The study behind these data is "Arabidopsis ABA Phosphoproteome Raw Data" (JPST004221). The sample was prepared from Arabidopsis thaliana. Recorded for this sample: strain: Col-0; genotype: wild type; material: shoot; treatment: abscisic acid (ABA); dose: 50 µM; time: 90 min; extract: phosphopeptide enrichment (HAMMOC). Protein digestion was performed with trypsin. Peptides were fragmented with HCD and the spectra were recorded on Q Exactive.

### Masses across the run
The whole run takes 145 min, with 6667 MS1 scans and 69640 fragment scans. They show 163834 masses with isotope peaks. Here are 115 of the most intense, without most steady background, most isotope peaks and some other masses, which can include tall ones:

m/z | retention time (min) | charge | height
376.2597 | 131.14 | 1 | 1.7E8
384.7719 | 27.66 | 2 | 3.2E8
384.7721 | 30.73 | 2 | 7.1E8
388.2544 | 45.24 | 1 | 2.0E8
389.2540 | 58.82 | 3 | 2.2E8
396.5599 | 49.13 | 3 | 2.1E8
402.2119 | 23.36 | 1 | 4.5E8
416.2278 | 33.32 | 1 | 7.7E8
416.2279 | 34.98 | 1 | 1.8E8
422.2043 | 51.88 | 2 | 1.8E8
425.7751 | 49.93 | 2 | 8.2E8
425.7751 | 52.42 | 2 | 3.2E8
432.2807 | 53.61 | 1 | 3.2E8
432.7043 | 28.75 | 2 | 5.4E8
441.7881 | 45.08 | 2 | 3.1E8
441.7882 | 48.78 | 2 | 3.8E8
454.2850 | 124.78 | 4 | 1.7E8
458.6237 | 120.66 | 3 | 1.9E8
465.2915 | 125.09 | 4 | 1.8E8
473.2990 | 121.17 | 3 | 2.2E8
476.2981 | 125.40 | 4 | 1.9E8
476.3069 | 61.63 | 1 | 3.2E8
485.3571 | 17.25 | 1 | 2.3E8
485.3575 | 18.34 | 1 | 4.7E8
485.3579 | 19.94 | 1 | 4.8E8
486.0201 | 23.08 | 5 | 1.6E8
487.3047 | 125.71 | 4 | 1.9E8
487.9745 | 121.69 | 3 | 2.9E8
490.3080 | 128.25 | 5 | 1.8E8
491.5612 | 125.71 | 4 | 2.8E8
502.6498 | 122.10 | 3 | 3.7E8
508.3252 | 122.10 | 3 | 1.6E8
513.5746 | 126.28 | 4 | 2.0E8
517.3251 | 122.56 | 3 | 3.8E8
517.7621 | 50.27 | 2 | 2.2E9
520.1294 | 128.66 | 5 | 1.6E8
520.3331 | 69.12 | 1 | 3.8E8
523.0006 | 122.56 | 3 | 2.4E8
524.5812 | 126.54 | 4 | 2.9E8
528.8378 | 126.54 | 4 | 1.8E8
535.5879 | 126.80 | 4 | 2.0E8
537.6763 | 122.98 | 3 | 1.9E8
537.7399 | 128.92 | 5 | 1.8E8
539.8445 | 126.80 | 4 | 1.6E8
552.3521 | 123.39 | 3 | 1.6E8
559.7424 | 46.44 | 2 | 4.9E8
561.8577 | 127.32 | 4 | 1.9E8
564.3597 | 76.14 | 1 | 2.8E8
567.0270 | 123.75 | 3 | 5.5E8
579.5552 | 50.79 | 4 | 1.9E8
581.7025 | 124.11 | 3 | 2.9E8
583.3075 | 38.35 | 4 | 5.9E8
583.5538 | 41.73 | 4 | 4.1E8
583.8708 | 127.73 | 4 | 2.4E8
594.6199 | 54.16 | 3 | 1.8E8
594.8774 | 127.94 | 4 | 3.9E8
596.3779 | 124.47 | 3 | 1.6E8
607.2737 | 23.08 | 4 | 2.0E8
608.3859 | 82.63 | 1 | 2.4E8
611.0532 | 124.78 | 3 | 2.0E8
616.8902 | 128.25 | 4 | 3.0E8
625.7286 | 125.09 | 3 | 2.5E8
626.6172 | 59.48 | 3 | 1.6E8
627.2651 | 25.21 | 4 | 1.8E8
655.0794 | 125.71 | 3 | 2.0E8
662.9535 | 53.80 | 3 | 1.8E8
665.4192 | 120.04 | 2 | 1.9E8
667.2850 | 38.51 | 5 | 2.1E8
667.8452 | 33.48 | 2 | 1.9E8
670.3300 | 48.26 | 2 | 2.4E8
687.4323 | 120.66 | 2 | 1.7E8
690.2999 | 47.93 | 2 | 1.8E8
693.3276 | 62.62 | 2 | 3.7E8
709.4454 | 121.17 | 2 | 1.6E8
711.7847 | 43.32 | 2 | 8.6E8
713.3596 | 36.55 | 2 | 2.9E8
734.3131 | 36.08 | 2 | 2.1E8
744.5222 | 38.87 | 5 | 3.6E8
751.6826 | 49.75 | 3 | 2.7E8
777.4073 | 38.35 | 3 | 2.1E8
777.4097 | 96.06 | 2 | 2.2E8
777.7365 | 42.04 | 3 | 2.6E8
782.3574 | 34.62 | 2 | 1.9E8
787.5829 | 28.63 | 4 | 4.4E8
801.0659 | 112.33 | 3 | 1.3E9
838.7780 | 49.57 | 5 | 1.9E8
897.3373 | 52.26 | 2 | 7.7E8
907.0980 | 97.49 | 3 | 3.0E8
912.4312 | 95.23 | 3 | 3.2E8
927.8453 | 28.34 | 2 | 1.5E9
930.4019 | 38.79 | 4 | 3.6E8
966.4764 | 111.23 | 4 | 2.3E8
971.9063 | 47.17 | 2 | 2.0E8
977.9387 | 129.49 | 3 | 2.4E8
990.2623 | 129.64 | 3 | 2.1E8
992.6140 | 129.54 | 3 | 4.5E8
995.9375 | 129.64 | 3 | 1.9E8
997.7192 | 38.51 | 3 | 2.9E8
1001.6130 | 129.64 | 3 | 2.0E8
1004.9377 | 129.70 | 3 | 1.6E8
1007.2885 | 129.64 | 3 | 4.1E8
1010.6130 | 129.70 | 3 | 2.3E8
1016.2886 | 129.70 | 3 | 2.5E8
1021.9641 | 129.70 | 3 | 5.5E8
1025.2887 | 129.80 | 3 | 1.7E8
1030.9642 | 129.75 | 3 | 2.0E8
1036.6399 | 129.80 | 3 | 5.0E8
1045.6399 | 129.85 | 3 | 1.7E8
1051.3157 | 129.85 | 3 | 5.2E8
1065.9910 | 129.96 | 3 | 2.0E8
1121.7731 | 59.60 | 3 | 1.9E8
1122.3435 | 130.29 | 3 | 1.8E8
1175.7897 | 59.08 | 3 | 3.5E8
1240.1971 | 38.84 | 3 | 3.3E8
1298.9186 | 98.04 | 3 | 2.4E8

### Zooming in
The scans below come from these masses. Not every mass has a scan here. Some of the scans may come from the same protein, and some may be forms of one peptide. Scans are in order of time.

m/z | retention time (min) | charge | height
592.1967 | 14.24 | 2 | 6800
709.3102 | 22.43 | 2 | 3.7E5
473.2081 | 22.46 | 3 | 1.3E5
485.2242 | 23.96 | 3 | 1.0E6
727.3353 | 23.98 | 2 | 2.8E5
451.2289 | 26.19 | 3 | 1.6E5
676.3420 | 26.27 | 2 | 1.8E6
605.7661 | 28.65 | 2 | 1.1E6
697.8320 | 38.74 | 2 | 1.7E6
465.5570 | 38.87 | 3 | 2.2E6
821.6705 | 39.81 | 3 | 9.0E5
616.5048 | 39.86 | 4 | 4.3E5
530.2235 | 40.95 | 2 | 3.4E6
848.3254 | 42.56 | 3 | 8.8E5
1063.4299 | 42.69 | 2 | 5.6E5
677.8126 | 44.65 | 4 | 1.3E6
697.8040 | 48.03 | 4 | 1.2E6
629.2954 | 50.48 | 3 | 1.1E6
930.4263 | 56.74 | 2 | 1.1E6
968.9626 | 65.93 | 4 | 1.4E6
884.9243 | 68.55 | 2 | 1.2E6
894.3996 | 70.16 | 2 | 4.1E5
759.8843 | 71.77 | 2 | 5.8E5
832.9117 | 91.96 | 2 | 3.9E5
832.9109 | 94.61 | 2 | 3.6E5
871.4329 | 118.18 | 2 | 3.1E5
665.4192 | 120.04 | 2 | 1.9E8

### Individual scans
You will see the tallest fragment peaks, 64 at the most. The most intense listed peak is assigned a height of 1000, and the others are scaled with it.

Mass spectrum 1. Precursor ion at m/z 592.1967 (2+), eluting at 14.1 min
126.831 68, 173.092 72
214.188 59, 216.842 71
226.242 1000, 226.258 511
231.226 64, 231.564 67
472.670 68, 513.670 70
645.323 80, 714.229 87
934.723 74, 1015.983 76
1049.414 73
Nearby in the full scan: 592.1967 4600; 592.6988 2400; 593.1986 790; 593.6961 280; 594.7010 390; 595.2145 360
First choice: not identified

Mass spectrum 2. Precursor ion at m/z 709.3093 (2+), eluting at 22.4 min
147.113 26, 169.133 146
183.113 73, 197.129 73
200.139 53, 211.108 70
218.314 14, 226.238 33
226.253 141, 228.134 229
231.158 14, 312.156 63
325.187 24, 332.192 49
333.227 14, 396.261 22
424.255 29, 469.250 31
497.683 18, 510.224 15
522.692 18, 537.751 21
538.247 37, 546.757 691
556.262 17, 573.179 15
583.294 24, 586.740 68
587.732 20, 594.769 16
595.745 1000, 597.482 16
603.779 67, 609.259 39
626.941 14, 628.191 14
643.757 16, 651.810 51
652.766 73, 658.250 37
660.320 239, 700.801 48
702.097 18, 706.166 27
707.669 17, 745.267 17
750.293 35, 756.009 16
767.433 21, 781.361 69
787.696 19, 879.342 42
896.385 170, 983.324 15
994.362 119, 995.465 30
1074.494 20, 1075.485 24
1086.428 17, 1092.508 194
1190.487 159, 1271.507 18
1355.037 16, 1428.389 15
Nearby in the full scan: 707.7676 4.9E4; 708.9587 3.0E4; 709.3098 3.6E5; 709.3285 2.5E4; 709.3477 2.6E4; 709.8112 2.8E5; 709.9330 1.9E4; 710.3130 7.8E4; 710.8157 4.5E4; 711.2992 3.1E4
First choice: LNPVDES[Phospho]NHGQK
Certainty: 99%
Protein: Serine/threonine-protein kinase PBS1 (PBS1, Q9FE20)
What each peak is:
147.113  y1
169.133  internal PV-28
197.129  internal PV
200.139  a2
211.108  b2-17
228.134  b2
312.156  internal PVD
325.187  b3
332.192  y3
396.261  a4
424.255  b4
469.250  y4
497.683  y8(2+)
546.757  y10-98(2+)
583.294  y5
586.740  y10-18(2+)
595.745  y10(2+)
603.779  y11-98(2+)
643.757  y11-18(2+)
652.766  y11(2+)
660.320  precursor-98(2+)
700.801  precursor-17(2+)
750.293  y6
781.361  y7-98
879.342  y7
896.385  y8-98
994.362  y8
1086.428  b9
1092.508  y10-98
1190.487  y10
1271.507  b11

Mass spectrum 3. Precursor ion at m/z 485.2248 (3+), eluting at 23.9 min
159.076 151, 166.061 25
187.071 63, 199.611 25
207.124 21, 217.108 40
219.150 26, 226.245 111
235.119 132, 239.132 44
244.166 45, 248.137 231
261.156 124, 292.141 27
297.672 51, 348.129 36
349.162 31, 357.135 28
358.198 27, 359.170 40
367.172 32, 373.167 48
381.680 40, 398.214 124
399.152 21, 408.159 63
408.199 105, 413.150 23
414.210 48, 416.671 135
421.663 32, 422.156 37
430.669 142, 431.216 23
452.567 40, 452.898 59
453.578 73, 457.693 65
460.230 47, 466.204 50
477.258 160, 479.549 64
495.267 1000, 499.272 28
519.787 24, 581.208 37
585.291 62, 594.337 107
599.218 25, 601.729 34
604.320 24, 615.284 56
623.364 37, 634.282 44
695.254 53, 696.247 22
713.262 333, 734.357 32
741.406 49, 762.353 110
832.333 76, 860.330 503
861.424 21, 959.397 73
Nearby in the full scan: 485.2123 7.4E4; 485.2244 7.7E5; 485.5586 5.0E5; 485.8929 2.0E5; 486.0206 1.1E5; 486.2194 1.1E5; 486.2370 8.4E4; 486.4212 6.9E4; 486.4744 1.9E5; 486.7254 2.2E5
First choice: SRS[Phospho]TSNFVPHGGK
Certainty: 50%
Could also be: S[Phospho]RSTSNFVPHGGK 30%; SRST[Phospho]SNFVPHGGK 15%
These differ only in where the modification sits.
Protein: DEAD-box ATP-dependent RNA helicase 30 (RH30, Q8W4R3)
What each peak is (best match):
199.611  y4(2+)
207.124  internal PH-28
235.119  internal PH
248.137  y5(2+)
261.156  y3
292.141  internal PHG
297.672  y6(2+)
348.129  b6-18(2+)
349.162  internal PHGG
357.135  b6(2+)
381.680  b7-98(2+)
398.214  y4
414.210  b4-98
421.663  b7-18(2+)
422.156  b7-17(2+)
430.669  b7(2+)
431.216  b8-98(2+)
452.567  precursor-98(3+)
452.898  precursor-98(3+) 13C
479.549  precursor-17(3+)
495.267  y5
581.208  b5-18
594.337  y6
599.218  b5
615.284  b6-98
695.254  b6-18
713.262  b6
741.406  y7
762.353  b7-98
832.333  a7
860.330  b7
861.424  b8-98
959.397  b8

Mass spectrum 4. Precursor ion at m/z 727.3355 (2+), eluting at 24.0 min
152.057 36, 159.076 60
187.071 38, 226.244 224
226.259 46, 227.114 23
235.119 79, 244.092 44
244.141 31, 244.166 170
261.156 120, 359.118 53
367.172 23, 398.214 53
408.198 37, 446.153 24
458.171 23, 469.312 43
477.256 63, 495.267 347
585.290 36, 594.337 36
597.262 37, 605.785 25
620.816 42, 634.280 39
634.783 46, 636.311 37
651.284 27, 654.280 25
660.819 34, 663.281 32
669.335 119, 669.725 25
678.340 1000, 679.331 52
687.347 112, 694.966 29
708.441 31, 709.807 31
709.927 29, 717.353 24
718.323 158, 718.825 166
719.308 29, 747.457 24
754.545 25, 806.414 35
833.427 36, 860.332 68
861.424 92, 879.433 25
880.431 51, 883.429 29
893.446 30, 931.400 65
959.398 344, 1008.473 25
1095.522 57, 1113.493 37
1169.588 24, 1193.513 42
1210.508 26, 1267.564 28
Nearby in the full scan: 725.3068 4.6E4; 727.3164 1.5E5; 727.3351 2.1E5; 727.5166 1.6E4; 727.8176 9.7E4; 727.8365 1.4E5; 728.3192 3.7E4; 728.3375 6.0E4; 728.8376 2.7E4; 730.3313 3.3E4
First choice: SRS[Phospho]TSNFVPHGGK
Certainty: 40%
Could also be: SRSTS[Phospho]NFVPHGGK 35%; SRST[Phospho]SNFVPHGGK 20%
These differ only in where the modification sits.
Protein: DEAD-box ATP-dependent RNA helicase 30 (RH30, Q8W4R3)
What each peak is (best match):
227.114  b2-17
235.119  internal PH
244.141  b2
261.156  y3
398.214  y4
495.267  y5
594.337  y6
597.262  b10(2+)
654.280  b12(2+)
678.340  precursor-98(2+)
718.323  precursor-18(2+)
718.825  precursor-17(2+)
860.332  b7
861.424  b8-98
931.400  a8
959.398  b8
1193.513  b10

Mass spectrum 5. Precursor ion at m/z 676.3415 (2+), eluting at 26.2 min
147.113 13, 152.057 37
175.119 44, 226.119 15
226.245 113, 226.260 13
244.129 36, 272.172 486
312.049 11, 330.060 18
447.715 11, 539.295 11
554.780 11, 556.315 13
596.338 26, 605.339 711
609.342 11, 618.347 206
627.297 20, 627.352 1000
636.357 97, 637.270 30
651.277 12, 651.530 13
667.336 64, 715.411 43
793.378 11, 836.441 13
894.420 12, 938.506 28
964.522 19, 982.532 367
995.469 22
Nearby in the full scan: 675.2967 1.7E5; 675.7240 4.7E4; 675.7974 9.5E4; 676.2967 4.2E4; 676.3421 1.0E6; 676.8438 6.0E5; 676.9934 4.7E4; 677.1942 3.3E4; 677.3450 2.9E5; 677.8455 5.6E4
First choice: AATITTRPTS[Phospho]PR
Certainty: 98%
Protein: Mitogen-activated protein kinase kinase kinase 3 (MAPKKK3, F4HRJ4)
What each peak is:
175.119  y1
226.119  b3-18
244.129  b3
272.172  y2
447.715  y7(2+)
539.295  y5-98
554.780  y9(2+)
556.315  y10-98(2+)
627.352  precursor-98(2+)
637.270  y5
667.336  precursor-18(2+)
715.411  b7
793.378  y6
894.420  y7
982.532  b10-98
995.469  y8

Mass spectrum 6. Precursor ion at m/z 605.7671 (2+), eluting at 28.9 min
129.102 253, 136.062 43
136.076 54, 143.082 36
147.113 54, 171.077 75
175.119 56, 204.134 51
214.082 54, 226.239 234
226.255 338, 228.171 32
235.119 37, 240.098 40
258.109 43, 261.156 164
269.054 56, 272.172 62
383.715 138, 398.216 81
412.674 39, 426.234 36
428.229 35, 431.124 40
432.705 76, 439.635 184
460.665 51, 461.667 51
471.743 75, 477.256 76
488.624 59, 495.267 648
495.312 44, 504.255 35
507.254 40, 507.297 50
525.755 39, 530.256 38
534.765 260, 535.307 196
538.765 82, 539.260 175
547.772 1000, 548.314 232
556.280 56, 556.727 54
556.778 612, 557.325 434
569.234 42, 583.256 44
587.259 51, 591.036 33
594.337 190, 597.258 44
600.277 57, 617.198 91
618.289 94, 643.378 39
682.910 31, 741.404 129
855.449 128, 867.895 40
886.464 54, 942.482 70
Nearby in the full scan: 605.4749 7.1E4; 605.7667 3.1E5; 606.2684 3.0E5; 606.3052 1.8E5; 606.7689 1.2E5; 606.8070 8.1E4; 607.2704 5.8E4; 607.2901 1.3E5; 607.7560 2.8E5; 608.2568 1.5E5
First choice: S[Phospho]TSNFVPHGGK
Certainty: 60%
Could also be: ST[Phospho]SNFVPHGGK 40%
These differ only in where the modification sits.
Protein: DEAD-box ATP-dependent RNA helicase 30 (RH30, Q8W4R3)
What each peak is (best match):
129.102  y1-18
147.113  y1
171.077  b2-98
204.134  y2
258.109  b3-98
261.156  y3
269.054  b2
398.216  y4
428.229  y8(2+)
471.743  y9(2+)
495.267  y5
556.778  precursor-98(2+)
594.337  y6
597.258  precursor-17(2+)
617.198  b5
618.289  b6-98
741.404  y7
855.449  y8
942.482  y9

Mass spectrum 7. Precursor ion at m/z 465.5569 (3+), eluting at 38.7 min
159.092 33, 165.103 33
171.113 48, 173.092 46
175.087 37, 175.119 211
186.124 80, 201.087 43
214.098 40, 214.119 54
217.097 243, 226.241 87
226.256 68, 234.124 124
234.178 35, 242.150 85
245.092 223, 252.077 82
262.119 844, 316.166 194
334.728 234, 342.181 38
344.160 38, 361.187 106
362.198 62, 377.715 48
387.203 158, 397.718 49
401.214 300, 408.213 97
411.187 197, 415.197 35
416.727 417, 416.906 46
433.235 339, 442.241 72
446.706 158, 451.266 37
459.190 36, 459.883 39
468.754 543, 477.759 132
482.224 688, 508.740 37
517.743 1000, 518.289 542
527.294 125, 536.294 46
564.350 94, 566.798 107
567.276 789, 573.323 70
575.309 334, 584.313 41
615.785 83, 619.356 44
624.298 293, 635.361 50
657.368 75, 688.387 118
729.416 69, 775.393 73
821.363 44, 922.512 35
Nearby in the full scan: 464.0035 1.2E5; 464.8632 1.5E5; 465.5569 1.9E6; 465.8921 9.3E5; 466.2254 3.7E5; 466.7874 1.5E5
First choice: FNVAAAPRS[Phospho]PER
Certainty: 99%
Protein: Mitogen-activated protein kinase kinase kinase 3 (MAPKKK3, F4HRJ4)
What each peak is:
171.113  internal VA
175.119  y1
186.124  internal NV-28
214.119  internal NV
234.124  a2
242.150  internal VAA
245.092  b2-17
262.119  b2
344.160  b3-17
361.187  b3
362.198  y6-98(2+)
397.718  y7-98(2+)
401.214  y3
411.187  y6(2+)
415.197  b4-17
433.235  y8-98(2+)
446.706  y7(2+)
459.883  precursor-17(3+)
468.754  y9-98(2+)
482.224  y8(2+)
508.740  y9-18(2+)
517.743  y9(2+)
518.289  y10-98(2+)
567.276  y10(2+)
575.309  y11-98(2+)
615.785  y11-17(2+)
624.298  y11(2+)
821.363  y6

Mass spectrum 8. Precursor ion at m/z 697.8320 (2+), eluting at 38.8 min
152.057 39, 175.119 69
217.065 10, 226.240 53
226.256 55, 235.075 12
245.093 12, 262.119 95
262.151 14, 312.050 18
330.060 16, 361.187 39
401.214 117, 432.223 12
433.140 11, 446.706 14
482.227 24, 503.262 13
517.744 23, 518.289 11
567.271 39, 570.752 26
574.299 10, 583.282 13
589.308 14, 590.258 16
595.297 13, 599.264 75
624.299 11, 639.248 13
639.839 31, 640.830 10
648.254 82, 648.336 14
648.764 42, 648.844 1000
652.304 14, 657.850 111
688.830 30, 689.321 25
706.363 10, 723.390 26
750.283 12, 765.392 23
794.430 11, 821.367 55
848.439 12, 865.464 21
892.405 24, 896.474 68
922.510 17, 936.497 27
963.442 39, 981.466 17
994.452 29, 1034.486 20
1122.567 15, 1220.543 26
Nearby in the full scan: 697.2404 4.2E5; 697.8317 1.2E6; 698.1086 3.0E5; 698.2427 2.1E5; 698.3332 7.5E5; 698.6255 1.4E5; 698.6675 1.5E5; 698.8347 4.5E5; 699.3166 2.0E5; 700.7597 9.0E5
The same neutral mass as scan 7, in a different charge state and at about the same time. Shared peaks include that scan's y1, y3, y6, y7(2+), y8(2+), y9(2+), y10(2+) and y11(2+).
First choice: FNVAAAPRS[Phospho]PER
Certainty: 99%
Protein: Mitogen-activated protein kinase kinase kinase 3 (MAPKKK3, F4HRJ4)
What each peak is:
175.119  y1
245.093  b2-17
262.119  b2
361.187  b3
401.214  y3
432.223  b4
446.706  y7(2+)
482.227  y8(2+)
503.262  b5
517.744  y9(2+)
518.289  y10-98(2+)
567.271  y10(2+)
574.299  b6
624.299  y11(2+)
648.844  precursor-98(2+)
688.830  precursor-18(2+)
689.321  precursor-17(2+)
723.390  y6-98
794.430  y7-98
821.367  y6
865.464  y8-98
892.405  y7
896.474  b9-98
936.497  y9-98
963.442  y8
994.452  b9
1034.486  y9
1122.567  b11-98
1220.543  b11

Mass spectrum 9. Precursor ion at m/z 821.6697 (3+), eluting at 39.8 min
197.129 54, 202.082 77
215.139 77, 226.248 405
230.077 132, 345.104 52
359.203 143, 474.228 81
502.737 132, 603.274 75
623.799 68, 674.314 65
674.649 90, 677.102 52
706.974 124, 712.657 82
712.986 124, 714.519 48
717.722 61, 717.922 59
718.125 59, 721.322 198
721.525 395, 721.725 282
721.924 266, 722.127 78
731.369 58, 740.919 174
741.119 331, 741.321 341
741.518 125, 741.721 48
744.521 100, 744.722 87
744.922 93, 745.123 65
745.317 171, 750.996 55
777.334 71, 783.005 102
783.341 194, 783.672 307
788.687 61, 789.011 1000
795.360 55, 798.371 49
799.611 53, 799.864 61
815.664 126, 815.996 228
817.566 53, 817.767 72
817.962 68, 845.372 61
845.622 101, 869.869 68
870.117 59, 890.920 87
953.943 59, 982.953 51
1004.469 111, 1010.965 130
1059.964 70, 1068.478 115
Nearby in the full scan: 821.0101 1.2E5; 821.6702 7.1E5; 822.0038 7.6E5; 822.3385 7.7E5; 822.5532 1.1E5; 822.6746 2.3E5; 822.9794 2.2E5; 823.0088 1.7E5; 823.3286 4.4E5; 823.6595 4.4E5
First choice: NDDGGGS[Phospho]GSKFDLEGSEKEDSPR
Certainty: 85%
Could also be: NDDGGGSGS[Phospho]KFDLEGSEKEDSPR 5%
These differ only in where the modification sits.
Protein: Serine/threonine-protein kinase PBS1 (PBS1, Q9FE20)
What each peak is (best match):
202.082  a2
230.077  b2
345.104  b3
359.203  y3
474.228  y4
502.737  y9(2+)
603.274  y5
623.799  y11(2+)
706.974  y20(3+)
731.369  y6
745.317  y21(3+)
789.011  precursor-98(3+)
815.664  precursor-18(3+)
815.996  precursor-17(3+)
890.920  y16(2+)
953.943  y18-98(2+)
1004.469  y9
1010.965  y20-98(2+)
1068.478  y21-98(2+)

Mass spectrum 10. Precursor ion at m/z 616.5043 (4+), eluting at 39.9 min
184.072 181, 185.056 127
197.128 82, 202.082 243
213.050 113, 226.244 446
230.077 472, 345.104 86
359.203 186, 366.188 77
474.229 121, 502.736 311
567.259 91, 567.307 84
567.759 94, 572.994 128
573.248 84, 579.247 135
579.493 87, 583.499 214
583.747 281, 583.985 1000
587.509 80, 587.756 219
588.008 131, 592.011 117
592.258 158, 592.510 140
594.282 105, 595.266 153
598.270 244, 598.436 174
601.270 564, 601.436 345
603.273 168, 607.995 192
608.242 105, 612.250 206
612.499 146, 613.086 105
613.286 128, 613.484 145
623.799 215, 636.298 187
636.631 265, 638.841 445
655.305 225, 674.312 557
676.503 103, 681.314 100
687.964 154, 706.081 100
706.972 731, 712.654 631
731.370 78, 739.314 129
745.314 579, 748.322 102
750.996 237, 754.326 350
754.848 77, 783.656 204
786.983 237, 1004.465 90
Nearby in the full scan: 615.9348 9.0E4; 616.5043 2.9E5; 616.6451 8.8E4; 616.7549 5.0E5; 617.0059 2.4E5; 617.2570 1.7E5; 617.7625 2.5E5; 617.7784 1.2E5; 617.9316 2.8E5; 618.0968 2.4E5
Same neutral mass as scan 9, in a different charge state and at about the same time. Recurring here: scan 9's y4, y5, y6, y9, y9(2+), y11(2+), y20(3+) and y21(3+).
First choice: NDDGGGS[Phospho]GSKFDLEGSEKEDSPR
Certainty: 55%
Could also be: NDDGGGSGS[Phospho]KFDLEGSEKEDSPR 40%
These differ only in where the modification sits.
Protein: Serine/threonine-protein kinase PBS1 (PBS1, Q9FE20)
What each peak is (best match):
202.082  a2
213.050  b2-17
230.077  b2
345.104  b3
359.203  y3
366.188  y6(2+)
474.229  y4
502.736  y9(2+)
567.259  y10(2+)
567.759  y10(2+) 13C
592.011  precursor-98(4+)
592.258  precursor-98(4+) 13C
592.510  precursor-98(4+) 13C2
594.282  y16(3+)
603.273  y5
612.250  precursor-17(4+)
612.499  precursor-17(4+) 13C
623.799  y11(2+)
681.314  y12(2+)
687.964  y19(3+)
706.972  y20(3+)
731.370  y6
745.314  y21(3+)
754.848  y13(2+)
783.656  y22(3+)
1004.465  y9

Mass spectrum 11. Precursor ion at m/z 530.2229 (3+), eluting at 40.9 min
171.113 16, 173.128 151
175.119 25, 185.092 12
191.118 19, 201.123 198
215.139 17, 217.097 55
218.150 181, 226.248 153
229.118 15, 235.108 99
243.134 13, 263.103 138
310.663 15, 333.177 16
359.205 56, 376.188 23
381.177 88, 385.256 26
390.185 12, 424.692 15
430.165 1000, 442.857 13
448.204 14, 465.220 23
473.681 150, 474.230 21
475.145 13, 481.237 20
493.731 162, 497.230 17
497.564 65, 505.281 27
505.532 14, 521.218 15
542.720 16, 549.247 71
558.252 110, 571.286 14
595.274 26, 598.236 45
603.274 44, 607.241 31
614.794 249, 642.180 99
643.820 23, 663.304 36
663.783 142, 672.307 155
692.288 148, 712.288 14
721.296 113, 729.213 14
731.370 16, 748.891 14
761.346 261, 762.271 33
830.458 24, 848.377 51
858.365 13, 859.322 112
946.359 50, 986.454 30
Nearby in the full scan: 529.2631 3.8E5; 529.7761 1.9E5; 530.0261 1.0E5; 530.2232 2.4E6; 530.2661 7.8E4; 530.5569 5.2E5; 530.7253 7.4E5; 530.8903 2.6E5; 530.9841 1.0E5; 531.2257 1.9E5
Compared with scan 9, the neutral mass is about 874.34 Da lighter. Shared peaks include scan 9's y3, y4, y5 and y6.
First choice: FDLEGS[Phospho]EKEDSPR
Certainty: 99%
Protein: Serine/threonine-protein kinase PBS1 (PBS1, Q9FE20)
What each peak is:
175.119  y1
235.108  a2
263.103  b2
359.205  y3
376.188  b3
442.857  y11(3+)
465.220  y8-98(2+)
474.230  y4
493.731  y9-98(2+)
497.564  precursor-98(3+)
542.720  y9(2+)
558.252  y10-98(2+)
598.236  y10-18(2+)
603.274  y5
607.241  y10(2+)
614.794  y11-98(2+)
663.783  y11(2+)
672.307  y12-98(2+)
712.288  y12-18(2+)
721.296  y12(2+)
731.370  y6
986.454  y9-98

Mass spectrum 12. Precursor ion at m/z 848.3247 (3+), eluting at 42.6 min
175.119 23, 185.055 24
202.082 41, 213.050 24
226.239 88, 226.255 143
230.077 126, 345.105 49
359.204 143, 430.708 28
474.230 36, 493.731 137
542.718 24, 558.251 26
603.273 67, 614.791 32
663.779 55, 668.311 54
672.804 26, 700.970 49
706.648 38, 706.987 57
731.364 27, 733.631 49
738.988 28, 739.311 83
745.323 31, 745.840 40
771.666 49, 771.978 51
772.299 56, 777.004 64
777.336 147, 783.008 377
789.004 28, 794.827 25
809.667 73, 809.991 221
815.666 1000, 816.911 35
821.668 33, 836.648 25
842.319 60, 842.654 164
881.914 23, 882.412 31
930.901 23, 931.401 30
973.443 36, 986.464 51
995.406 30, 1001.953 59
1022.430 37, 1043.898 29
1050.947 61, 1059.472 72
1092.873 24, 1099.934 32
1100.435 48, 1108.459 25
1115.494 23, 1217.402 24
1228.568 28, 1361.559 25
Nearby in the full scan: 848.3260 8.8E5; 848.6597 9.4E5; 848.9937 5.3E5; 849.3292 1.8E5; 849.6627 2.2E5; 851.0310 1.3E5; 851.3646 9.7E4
Against scan 9, the neutral mass is about 79.97 Da heavier. The peaks in common include scan 9's b2, b3, y3, y4, y5 and y6. Moved by the same mass, divided by the ion's charge: that scan's y9(2+) to 542.718, y11(2+) to 663.779, y16(2+) to 930.901.
First choice: NDDGGGS[Phospho]GSKFDLEGS[Phospho]EKEDSPR
Certainty: 98%
Protein: Serine/threonine-protein kinase PBS1 (PBS1, Q9FE20)
What each peak is:
175.119  y1
202.082  a2
213.050  b2-17
230.077  b2
345.105  b3
359.204  y3
430.708  y7(2+)
474.230  y4
493.731  y9-98(2+)
542.718  y9(2+)
558.251  y10-98(2+)
603.273  y5
614.791  y11-98(2+)
663.779  y11(2+)
731.364  y6
745.840  y13-98(2+)
794.827  y13(2+)
815.666  precursor-98(3+)
842.319  precursor-18(3+)
842.654  precursor-17(3+)
881.914  y16-98(2+)
882.412  y16-98(2+) 13C
930.901  y16(2+)
931.401  y16(2+) 13C
986.464  y9-98
1022.430  y19-98(2+)
1043.898  b20-98(2+)
1050.947  y20-98(2+)
1092.873  b20(2+)
1099.934  y20(2+)
1100.435  y20(2+) 13C
1108.459  y21-98(2+)
1115.494  y10-98
1217.402  b12
1228.568  y11-98
1361.559  b14-98

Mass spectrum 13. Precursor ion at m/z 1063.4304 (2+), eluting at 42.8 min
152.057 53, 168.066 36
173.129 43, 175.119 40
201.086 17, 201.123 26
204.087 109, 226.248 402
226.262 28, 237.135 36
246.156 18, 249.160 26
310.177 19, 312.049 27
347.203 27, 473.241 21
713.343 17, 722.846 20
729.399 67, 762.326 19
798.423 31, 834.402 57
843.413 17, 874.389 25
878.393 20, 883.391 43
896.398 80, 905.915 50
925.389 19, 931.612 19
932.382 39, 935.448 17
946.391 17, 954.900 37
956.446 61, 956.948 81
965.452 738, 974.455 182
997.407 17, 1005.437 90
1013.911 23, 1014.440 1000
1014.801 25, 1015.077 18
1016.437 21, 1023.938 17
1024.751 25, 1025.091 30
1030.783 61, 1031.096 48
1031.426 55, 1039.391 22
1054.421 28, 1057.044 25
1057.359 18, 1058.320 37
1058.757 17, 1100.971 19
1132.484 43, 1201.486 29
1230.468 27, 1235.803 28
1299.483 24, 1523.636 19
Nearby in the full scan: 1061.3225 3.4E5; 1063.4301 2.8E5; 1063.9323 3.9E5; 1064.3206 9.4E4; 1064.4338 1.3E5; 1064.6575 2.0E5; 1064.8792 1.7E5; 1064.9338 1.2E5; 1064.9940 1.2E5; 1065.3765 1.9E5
Relative to scan 11, this peptide measures about 537.20 Da heavier. Shared peaks include scan 11's y1. Moved by the same mass, divided by the ion's charge: scan 11's y3 to 896.398 (y7 here), y11(2+) to 932.382 (y15(2+) here).
First choice: FDLEGS[Phospho]EKEDS[Phospho]PRETAR
Certainty: 90%
Protein: Serine/threonine-protein kinase PBS1 (PBS1, Q9FE20)
What each peak is:
175.119  y1
246.156  y2
347.203  y3
729.399  y6
762.326  y13-98(2+)
798.423  y7-98
878.393  y7-18
883.391  y15-98(2+)
896.398  y7
932.382  y15(2+)
1014.440  precursor-98(2+)
1054.421  precursor-18(2+)
1132.484  b10-98
1230.468  b10
1299.483  b11-98
1523.636  y13-98

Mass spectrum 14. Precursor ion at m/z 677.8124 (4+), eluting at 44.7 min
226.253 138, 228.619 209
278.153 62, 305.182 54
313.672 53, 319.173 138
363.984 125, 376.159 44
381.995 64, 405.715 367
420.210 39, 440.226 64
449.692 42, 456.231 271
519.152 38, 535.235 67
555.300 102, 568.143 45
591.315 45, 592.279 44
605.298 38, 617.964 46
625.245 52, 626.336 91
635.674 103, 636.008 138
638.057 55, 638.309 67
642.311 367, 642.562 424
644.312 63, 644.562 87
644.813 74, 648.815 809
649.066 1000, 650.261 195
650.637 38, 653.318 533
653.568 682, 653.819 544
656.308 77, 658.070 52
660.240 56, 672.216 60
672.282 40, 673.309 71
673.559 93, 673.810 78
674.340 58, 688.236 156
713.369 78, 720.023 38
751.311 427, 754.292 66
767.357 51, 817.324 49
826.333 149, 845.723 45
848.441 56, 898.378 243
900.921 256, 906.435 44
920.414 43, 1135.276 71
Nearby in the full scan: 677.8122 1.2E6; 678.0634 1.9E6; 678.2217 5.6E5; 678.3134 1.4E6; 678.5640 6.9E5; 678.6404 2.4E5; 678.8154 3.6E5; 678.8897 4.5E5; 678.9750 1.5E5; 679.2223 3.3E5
First choice: SSSEC[Carbamidomethyl]HPLPRPPTSPTS[Phospho]PSAVHGSR
Certainty: 95%
Protein: Mitogen-activated protein kinase kinase kinase 3 (MAPKKK3, F4HRJ4)
What each peak is:
228.619  y4(2+)
278.153  y5(2+)
313.672  y6(2+)
319.173  y3
405.715  y8(2+)
440.226  y9-98(2+)
449.692  b8(2+)
456.231  y4
555.300  y5
626.336  y6
653.318  precursor-98(4+)
653.568  precursor-98(4+) 13C
653.819  precursor-98(4+) 13C2
660.240  a6
673.559  precursor-17(4+)
673.810  precursor-17(4+) 13C
674.340  y19(3+)
688.236  b6
713.369  y7
720.023  y20(3+)
767.357  b14(2+)
898.378  b8
900.921  b17-98(2+)

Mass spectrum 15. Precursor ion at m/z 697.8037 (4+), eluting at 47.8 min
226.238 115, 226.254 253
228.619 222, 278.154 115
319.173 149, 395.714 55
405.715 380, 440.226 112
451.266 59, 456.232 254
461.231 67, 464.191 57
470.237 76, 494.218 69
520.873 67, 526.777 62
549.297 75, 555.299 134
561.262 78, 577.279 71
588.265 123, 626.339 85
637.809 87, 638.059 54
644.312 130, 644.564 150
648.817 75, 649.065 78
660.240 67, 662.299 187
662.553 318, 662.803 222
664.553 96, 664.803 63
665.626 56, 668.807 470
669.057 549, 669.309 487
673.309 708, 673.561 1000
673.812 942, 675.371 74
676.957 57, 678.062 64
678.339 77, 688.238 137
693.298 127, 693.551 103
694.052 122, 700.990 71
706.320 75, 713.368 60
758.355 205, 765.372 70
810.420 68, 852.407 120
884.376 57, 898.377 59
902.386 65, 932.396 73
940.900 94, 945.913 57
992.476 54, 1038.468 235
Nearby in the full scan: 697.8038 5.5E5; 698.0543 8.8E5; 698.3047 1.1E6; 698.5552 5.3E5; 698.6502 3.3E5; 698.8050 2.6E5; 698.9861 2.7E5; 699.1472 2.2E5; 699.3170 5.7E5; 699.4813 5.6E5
Relative to scan 14, this peptide measures about 79.97 Da heavier. Shared peaks include scan 14's y3, y4, y4(2+), y5, y5(2+), y6, y7 and y8(2+). Shifted by that mass, divided by the ion's charge: that scan's y19(3+) to 700.990.
First choice: SSSEC[Carbamidomethyl]HPLPRPPTS[Phospho]PTS[Phospho]PSAVHGSR
Certainty: 80%
Could also be: SSSEC[Carbamidomethyl]HPLPRPPT[Phospho]SPTS[Phospho]PSAVHGSR 5%
These differ only in where the modification sits.
Protein: Mitogen-activated protein kinase kinase kinase 3 (MAPKKK3, F4HRJ4)
What each peak is (best match):
228.619  y4(2+)
278.154  y5(2+)
319.173  y3
405.715  y8(2+)
440.226  y9-98(2+)
456.232  y4
555.299  y5
588.265  y11(2+)
626.339  y6
660.240  a6
664.803  b12-17(2+)
688.238  b6
693.298  precursor-18(4+)
693.551  precursor-17(4+)
700.990  y19(3+)
713.368  y7
758.355  b14-98(2+)
810.420  y8
898.377  b8
940.900  b17-98(2+)
945.913  y17(2+)

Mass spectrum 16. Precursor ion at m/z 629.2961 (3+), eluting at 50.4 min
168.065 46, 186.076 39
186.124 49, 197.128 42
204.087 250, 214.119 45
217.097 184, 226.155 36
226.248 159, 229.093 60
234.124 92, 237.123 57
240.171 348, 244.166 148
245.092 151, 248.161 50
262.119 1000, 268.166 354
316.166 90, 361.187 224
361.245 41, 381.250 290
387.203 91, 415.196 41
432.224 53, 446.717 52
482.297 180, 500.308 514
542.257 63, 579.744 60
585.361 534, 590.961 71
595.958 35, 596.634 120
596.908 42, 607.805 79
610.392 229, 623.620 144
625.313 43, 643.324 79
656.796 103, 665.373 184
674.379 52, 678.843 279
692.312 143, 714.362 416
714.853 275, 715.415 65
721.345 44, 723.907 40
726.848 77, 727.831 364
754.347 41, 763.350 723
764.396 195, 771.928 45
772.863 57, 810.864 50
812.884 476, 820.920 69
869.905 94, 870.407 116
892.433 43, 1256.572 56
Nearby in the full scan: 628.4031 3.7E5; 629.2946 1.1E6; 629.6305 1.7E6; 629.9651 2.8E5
Relative to scan 8, this peptide measures about 491.22 Da heavier. The peaks in common include that scan's b2, b3 and b4. Moved by the same mass, divided by the ion's charge: scan 8's y3 to 892.433 (y7 here), y7(2+) to 692.312 (y11(2+) here), y8(2+) to 727.831 (y12(2+) here), y9(2+) to 763.350 (y13(2+) here), y10(2+) to 812.884 (y14(2+) here).
First choice: FNVAAAPRS[Phospho]PERVS[Phospho]PK
Certainty: 99%
Protein: Mitogen-activated protein kinase kinase kinase 3 (MAPKKK3, F4HRJ4)
What each peak is:
186.124  internal NV-28
214.119  internal NV
226.155  y2-18
234.124  a2
244.166  y2
245.092  b2-17
262.119  b2
361.187  b3
415.196  b4-17
432.224  b4
446.717  y7(2+)
542.257  y14(3+)
596.634  precursor-98(3+)
607.805  y10-98(2+)
623.620  precursor-17(3+)
643.324  y11-98(2+)
656.796  y10(2+)
678.843  y12-98(2+)
692.312  y11(2+)
714.362  y13-98(2+)
727.831  y12(2+)
754.347  y13-18(2+)
763.350  y13(2+)
812.884  y14(2+)
820.920  y15-98(2+)
869.905  y15(2+)
870.407  y15(2+) 13C
892.433  y7

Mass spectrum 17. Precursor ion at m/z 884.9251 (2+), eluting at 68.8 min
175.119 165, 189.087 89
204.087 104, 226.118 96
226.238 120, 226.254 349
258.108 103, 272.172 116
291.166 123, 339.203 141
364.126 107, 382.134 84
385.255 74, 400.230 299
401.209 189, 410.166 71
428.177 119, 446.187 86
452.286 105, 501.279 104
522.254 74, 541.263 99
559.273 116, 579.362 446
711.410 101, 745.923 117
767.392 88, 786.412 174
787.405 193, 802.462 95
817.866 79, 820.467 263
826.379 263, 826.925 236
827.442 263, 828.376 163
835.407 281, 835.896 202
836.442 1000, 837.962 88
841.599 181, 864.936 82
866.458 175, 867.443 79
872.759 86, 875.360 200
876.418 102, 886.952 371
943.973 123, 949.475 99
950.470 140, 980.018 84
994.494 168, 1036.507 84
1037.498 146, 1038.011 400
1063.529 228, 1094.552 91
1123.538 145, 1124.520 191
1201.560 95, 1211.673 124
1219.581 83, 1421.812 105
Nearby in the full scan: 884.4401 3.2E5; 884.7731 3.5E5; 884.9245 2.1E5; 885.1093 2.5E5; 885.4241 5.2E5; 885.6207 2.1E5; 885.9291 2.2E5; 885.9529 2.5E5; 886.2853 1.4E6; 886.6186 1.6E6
First choice: LPQLSS[Phospho]PTSETSGIGSK
Certainty: 60%
Could also be: LPQLS[Phospho]SPTSETSGIGSK 25%
These differ only in where the modification sits.
Protein: NAC transcription factor 47 (NAC047, Q84TD6)
What each peak is (best match):
291.166  y3
339.203  b3
452.286  b4
828.376  y16(2+)
876.418  precursor-17(2+)
1063.529  y11
1219.581  y13-98

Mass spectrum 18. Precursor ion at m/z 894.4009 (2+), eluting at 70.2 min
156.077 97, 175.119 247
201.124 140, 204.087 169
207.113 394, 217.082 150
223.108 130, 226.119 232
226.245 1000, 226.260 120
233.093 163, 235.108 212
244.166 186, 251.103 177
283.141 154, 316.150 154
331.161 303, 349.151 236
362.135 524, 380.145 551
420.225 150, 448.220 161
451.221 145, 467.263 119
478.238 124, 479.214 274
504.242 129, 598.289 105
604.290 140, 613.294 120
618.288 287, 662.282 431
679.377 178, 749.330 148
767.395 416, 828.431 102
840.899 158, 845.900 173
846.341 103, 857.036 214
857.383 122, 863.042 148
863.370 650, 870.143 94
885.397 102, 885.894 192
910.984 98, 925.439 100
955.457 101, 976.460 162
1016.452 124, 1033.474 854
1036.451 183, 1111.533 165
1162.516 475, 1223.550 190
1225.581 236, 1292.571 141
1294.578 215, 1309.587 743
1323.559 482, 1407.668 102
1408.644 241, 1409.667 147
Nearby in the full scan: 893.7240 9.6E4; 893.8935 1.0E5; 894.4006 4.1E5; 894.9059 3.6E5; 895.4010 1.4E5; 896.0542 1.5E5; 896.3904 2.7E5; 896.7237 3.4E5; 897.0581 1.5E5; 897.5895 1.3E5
First choice: YSEVFEGINMNNNEK
Certainty: 99%
Protein: Casein kinase II subunit alpha-2 (CKA2, Q08466)
What each peak is:
217.082  internal SE
223.108  a2
233.093  b2-18
251.103  b2
316.150  internal SEV
362.135  b3-18
380.145  b3
451.221  a4
479.214  b4
504.242  y4
618.288  y5
749.330  y6
846.341  y7-17
863.370  y7
885.397  precursor-18(2+)
885.894  precursor-17(2+)
925.439  b8
976.460  y8
1016.452  y9-17
1033.474  y9
1162.516  y10
1292.571  y11-17
1309.587  y11
1408.644  y12

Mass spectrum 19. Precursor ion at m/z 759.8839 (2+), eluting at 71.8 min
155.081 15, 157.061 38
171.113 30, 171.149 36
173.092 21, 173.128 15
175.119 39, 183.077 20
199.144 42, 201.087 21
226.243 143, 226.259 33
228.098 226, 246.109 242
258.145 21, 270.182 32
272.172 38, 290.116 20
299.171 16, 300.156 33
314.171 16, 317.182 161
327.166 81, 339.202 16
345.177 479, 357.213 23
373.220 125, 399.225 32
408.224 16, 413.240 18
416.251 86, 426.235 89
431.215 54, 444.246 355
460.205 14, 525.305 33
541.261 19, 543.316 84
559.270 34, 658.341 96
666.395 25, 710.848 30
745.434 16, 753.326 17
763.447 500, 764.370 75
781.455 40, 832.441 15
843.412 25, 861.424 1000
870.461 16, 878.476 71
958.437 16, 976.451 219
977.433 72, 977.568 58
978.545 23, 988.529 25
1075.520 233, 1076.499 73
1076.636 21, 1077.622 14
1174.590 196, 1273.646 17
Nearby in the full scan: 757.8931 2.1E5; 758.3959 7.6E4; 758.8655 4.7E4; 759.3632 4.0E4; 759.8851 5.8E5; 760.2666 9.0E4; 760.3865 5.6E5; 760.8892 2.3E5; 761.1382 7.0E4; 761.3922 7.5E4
First choice: SSAVVVDPPLT[Phospho]PTR
Certainty: 99%
Protein: Mitogen-activated protein kinase kinase kinase 3 (MAPKKK3, F4HRJ4)
What each peak is:
157.061  b2-18
171.113  internal AV
171.149  internal VV-28
175.119  y1
199.144  internal VV
228.098  b3-18
246.109  b3
258.145  internal SAV
270.182  internal AVV
314.171  internal VVD
317.182  a4
327.166  b4-18
345.177  b4
357.213  internal SAVV
373.220  y3
413.240  internal VVVD
416.251  a5
426.235  b5-18
431.215  y7(2+)
444.246  b5
525.305  b6-18
543.316  b6
658.341  b7
666.395  y6-98
763.447  y7-98
764.370  y6
843.412  y7-18
861.424  y7
878.476  y8-98
958.437  y8-18
976.451  y8
1075.520  y9
1174.590  y10
1273.646  y11

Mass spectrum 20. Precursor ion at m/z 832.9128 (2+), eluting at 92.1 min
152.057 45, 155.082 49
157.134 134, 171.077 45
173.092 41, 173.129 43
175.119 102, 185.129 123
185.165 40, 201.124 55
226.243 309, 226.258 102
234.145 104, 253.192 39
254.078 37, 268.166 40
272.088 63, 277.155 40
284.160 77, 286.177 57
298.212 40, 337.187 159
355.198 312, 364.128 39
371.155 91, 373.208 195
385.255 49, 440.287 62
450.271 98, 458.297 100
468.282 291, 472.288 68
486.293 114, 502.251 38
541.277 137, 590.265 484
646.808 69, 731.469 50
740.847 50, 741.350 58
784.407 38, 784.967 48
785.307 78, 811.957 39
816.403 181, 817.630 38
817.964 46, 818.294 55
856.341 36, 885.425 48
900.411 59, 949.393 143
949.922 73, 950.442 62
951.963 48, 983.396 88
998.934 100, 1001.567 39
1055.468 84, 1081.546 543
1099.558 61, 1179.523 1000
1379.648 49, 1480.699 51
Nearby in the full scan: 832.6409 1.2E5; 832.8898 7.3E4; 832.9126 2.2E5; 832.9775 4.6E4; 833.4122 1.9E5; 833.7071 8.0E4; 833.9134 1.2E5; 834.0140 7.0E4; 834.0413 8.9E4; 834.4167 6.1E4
First choice: AITSLPVS[Phospho]PC[Carbamidomethyl]SSPLR
Certainty: 99%
Protein: Mitogen-activated protein kinase kinase kinase 3 (MAPKKK3, F4HRJ4)
What each peak is:
157.134  a2
173.129  internal SL-28
175.119  y1
185.129  b2
201.124  internal SL
268.166  b3-18
286.177  b3
355.198  b4-18
364.128  internal PVS[Phospho]
373.208  b4
385.255  y3
458.297  a5
468.282  b5-18
472.288  y4
486.293  b5
541.277  y10-98(2+)
590.265  y10(2+)
646.808  y11(2+)
740.847  y13(2+)
741.350  y13(2+) 13C
816.403  y7
885.425  y8-98
983.396  y8
1081.546  y10-98
1179.523  y10
1379.648  y12
1480.699  y13

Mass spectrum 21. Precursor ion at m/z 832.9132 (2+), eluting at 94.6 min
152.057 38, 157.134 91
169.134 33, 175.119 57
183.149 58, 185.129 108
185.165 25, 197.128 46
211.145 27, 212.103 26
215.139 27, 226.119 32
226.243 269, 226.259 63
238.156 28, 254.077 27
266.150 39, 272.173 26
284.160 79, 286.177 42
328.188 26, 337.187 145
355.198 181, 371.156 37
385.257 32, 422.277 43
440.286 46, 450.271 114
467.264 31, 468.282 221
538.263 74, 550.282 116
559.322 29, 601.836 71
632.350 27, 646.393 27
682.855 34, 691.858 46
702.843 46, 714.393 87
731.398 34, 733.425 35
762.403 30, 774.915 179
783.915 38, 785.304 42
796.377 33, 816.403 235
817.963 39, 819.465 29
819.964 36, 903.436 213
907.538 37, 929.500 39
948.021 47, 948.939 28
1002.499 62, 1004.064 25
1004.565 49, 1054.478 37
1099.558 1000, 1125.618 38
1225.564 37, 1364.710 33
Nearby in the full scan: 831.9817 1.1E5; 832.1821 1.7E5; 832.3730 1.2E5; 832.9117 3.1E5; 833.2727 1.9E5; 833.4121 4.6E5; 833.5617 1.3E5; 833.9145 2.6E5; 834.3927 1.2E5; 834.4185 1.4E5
Same precursor as scan 20, but 3 min later. A modification may sit on another residue here, which would move the fragments between the two sites. The peaks in common include scan 20's b2, b3, y1, y3 and y7.
First choice: AITS[Phospho]LPVSPC[Carbamidomethyl]SSPLR
Certainty: 90%
Protein: Mitogen-activated protein kinase kinase kinase 3 (MAPKKK3, F4HRJ4)
What each peak is:
157.134  a2
169.134  internal PV-28
175.119  y1
183.149  internal LP-28
185.129  b2
197.128  internal PV
211.145  internal LP
215.139  internal IT
266.150  internal PVS-18
284.160  internal PVS
286.177  b3
355.198  b4-98
385.257  y3
468.282  b5-98
550.282  y10(2+)
559.322  y5
691.858  y13-98(2+)
783.915  precursor-98(2+)
816.403  y7
903.436  y8
1002.499  y9
1099.558  y10

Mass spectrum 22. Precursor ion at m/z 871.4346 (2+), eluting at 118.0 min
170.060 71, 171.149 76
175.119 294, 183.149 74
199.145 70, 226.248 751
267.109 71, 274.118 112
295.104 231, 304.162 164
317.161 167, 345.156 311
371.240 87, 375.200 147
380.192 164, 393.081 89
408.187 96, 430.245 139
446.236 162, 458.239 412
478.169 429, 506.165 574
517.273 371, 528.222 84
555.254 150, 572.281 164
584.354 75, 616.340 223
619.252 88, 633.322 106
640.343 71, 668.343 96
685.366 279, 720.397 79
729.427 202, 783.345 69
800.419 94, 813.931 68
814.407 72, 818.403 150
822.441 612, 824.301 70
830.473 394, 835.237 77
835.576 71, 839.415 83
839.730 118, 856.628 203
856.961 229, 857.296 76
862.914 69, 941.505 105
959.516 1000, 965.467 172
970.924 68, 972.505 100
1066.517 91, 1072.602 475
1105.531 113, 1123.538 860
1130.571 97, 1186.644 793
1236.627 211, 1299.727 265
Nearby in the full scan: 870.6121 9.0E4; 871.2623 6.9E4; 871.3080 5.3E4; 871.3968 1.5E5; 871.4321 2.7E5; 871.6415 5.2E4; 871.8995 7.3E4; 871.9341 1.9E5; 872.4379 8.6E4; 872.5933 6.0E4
First choice: FGS[Phospho]ALNIETLVAAAER
Certainty: 99%
Protein: Transcription regulator (NOT1, F4HVV6)
What each peak is:
175.119  y1
274.118  b3-98
304.162  y2
345.156  b4-98
375.200  y3
446.236  y4
458.239  b5-98
517.273  y5
572.281  b6-98
616.340  y6
685.366  b7-98
720.397  y14-98(2+)
729.427  y7
783.345  b7
814.407  b8-98
822.441  precursor-98(2+)
830.473  y8
862.914  precursor-17(2+)
941.505  y9-18
959.516  y9
1072.602  y10
1186.644  y11
1299.727  y12

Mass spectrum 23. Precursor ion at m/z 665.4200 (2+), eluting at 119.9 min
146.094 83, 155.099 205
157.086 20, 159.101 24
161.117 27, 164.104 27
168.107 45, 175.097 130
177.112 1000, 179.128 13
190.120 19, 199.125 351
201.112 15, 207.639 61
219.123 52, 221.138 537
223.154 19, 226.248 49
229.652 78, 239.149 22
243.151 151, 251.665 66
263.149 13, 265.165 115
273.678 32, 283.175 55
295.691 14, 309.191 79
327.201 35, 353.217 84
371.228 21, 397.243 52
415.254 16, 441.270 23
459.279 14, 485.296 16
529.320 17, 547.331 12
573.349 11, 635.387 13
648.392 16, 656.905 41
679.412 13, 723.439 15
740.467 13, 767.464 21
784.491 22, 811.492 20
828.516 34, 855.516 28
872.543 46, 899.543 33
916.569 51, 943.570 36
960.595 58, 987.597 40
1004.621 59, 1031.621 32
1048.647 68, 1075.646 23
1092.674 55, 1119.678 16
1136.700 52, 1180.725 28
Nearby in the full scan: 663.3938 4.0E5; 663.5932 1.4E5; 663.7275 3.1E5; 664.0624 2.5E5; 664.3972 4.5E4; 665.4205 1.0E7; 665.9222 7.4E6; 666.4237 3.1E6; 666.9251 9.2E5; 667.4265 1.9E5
First choice: unknown

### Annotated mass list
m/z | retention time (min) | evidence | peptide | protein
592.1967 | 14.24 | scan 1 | unlabelled | -
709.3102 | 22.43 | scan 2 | LNPVDES[Phospho]NHGQK | PBS1
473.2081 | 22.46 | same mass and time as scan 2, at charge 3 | LNPVDES[Phospho]NHGQK | PBS1
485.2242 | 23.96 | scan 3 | SRS[Phospho]TSNFVPHGGK (site uncertain) | RH30
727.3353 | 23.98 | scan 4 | SRS[Phospho]TSNFVPHGGK (site uncertain) | RH30
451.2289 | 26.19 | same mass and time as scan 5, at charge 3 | AATITTRPTS[Phospho]PR | MAPKKK3
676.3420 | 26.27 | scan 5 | AATITTRPTS[Phospho]PR | MAPKKK3
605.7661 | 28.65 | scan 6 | S[Phospho]TSNFVPHGGK (site uncertain) | RH30
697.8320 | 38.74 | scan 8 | FNVAAAPRS[Phospho]PER | MAPKKK3
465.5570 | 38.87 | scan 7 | FNVAAAPRS[Phospho]PER | MAPKKK3
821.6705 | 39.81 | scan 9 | NDDGGGS[Phospho]GSKFDLEGSEKEDSPR (site uncertain) | PBS1
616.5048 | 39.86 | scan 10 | NDDGGGS[Phospho]GSKFDLEGSEKEDSPR (site uncertain) | PBS1
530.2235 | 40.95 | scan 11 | FDLEGS[Phospho]EKEDSPR | PBS1
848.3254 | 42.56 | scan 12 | NDDGGGS[Phospho]GSKFDLEGS[Phospho]EKEDSPR | PBS1
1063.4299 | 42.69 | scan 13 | FDLEGS[Phospho]EKEDS[Phospho]PRETAR | PBS1
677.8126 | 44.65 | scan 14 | SSSEC[Carbamidomethyl]HPLPRPPTSPTS[Phospho]PSAVHGSR | MAPKKK3
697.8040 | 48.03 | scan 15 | SSSEC[Carbamidomethyl]HPLPRPPTS[Phospho]PTS[Phospho]PSAVHGSR (site uncertain) | MAPKKK3
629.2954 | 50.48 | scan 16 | FNVAAAPRS[Phospho]PERVS[Phospho]PK | MAPKKK3
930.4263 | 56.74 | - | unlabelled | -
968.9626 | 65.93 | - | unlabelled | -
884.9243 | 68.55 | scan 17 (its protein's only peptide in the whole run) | LPQLSS[Phospho]PTSETSGIGSK (site uncertain) | NAC047 (rests on one peptide)
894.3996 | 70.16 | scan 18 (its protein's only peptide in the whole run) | YSEVFEGINMNNNEK | CKA2 (rests on one peptide)
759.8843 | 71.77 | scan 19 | SSAVVVDPPLT[Phospho]PTR | MAPKKK3
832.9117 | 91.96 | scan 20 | AITSLPVS[Phospho]PC[Carbamidomethyl]SSPLR | MAPKKK3
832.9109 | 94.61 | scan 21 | AITS[Phospho]LPVSPC[Carbamidomethyl]SSPLR | MAPKKK3
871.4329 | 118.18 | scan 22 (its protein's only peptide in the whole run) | FGS[Phospho]ALNIETLVAAAER | NOT1 (rests on one peptide)
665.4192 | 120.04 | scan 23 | likely a PEG-type polymer or detergent, in a series 44.026 Da apart in neutral mass | -

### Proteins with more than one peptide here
- Scans 2, 9, 10, 11, 12 and 13: 4 peptides of Serine/threonine-protein kinase PBS1 (PBS1, Q9FE20). These scans cover residues 15-26 and 390-416 of its 456 residues.
- Scans 3, 4 and 6: 2 peptides of DEAD-box ATP-dependent RNA helicase 30 (RH30, Q8W4R3). These scans cover residues 576-588 of its 591 residues.
- Scans 5, 7, 8, 14, 15, 16, 19, 20 and 21: 6 peptides of Mitogen-activated protein kinase kinase kinase 3 (MAPKKK3, F4HRJ4). These scans cover residues 29-42, 126-153, 175-199 and 531-545 of its 609 residues.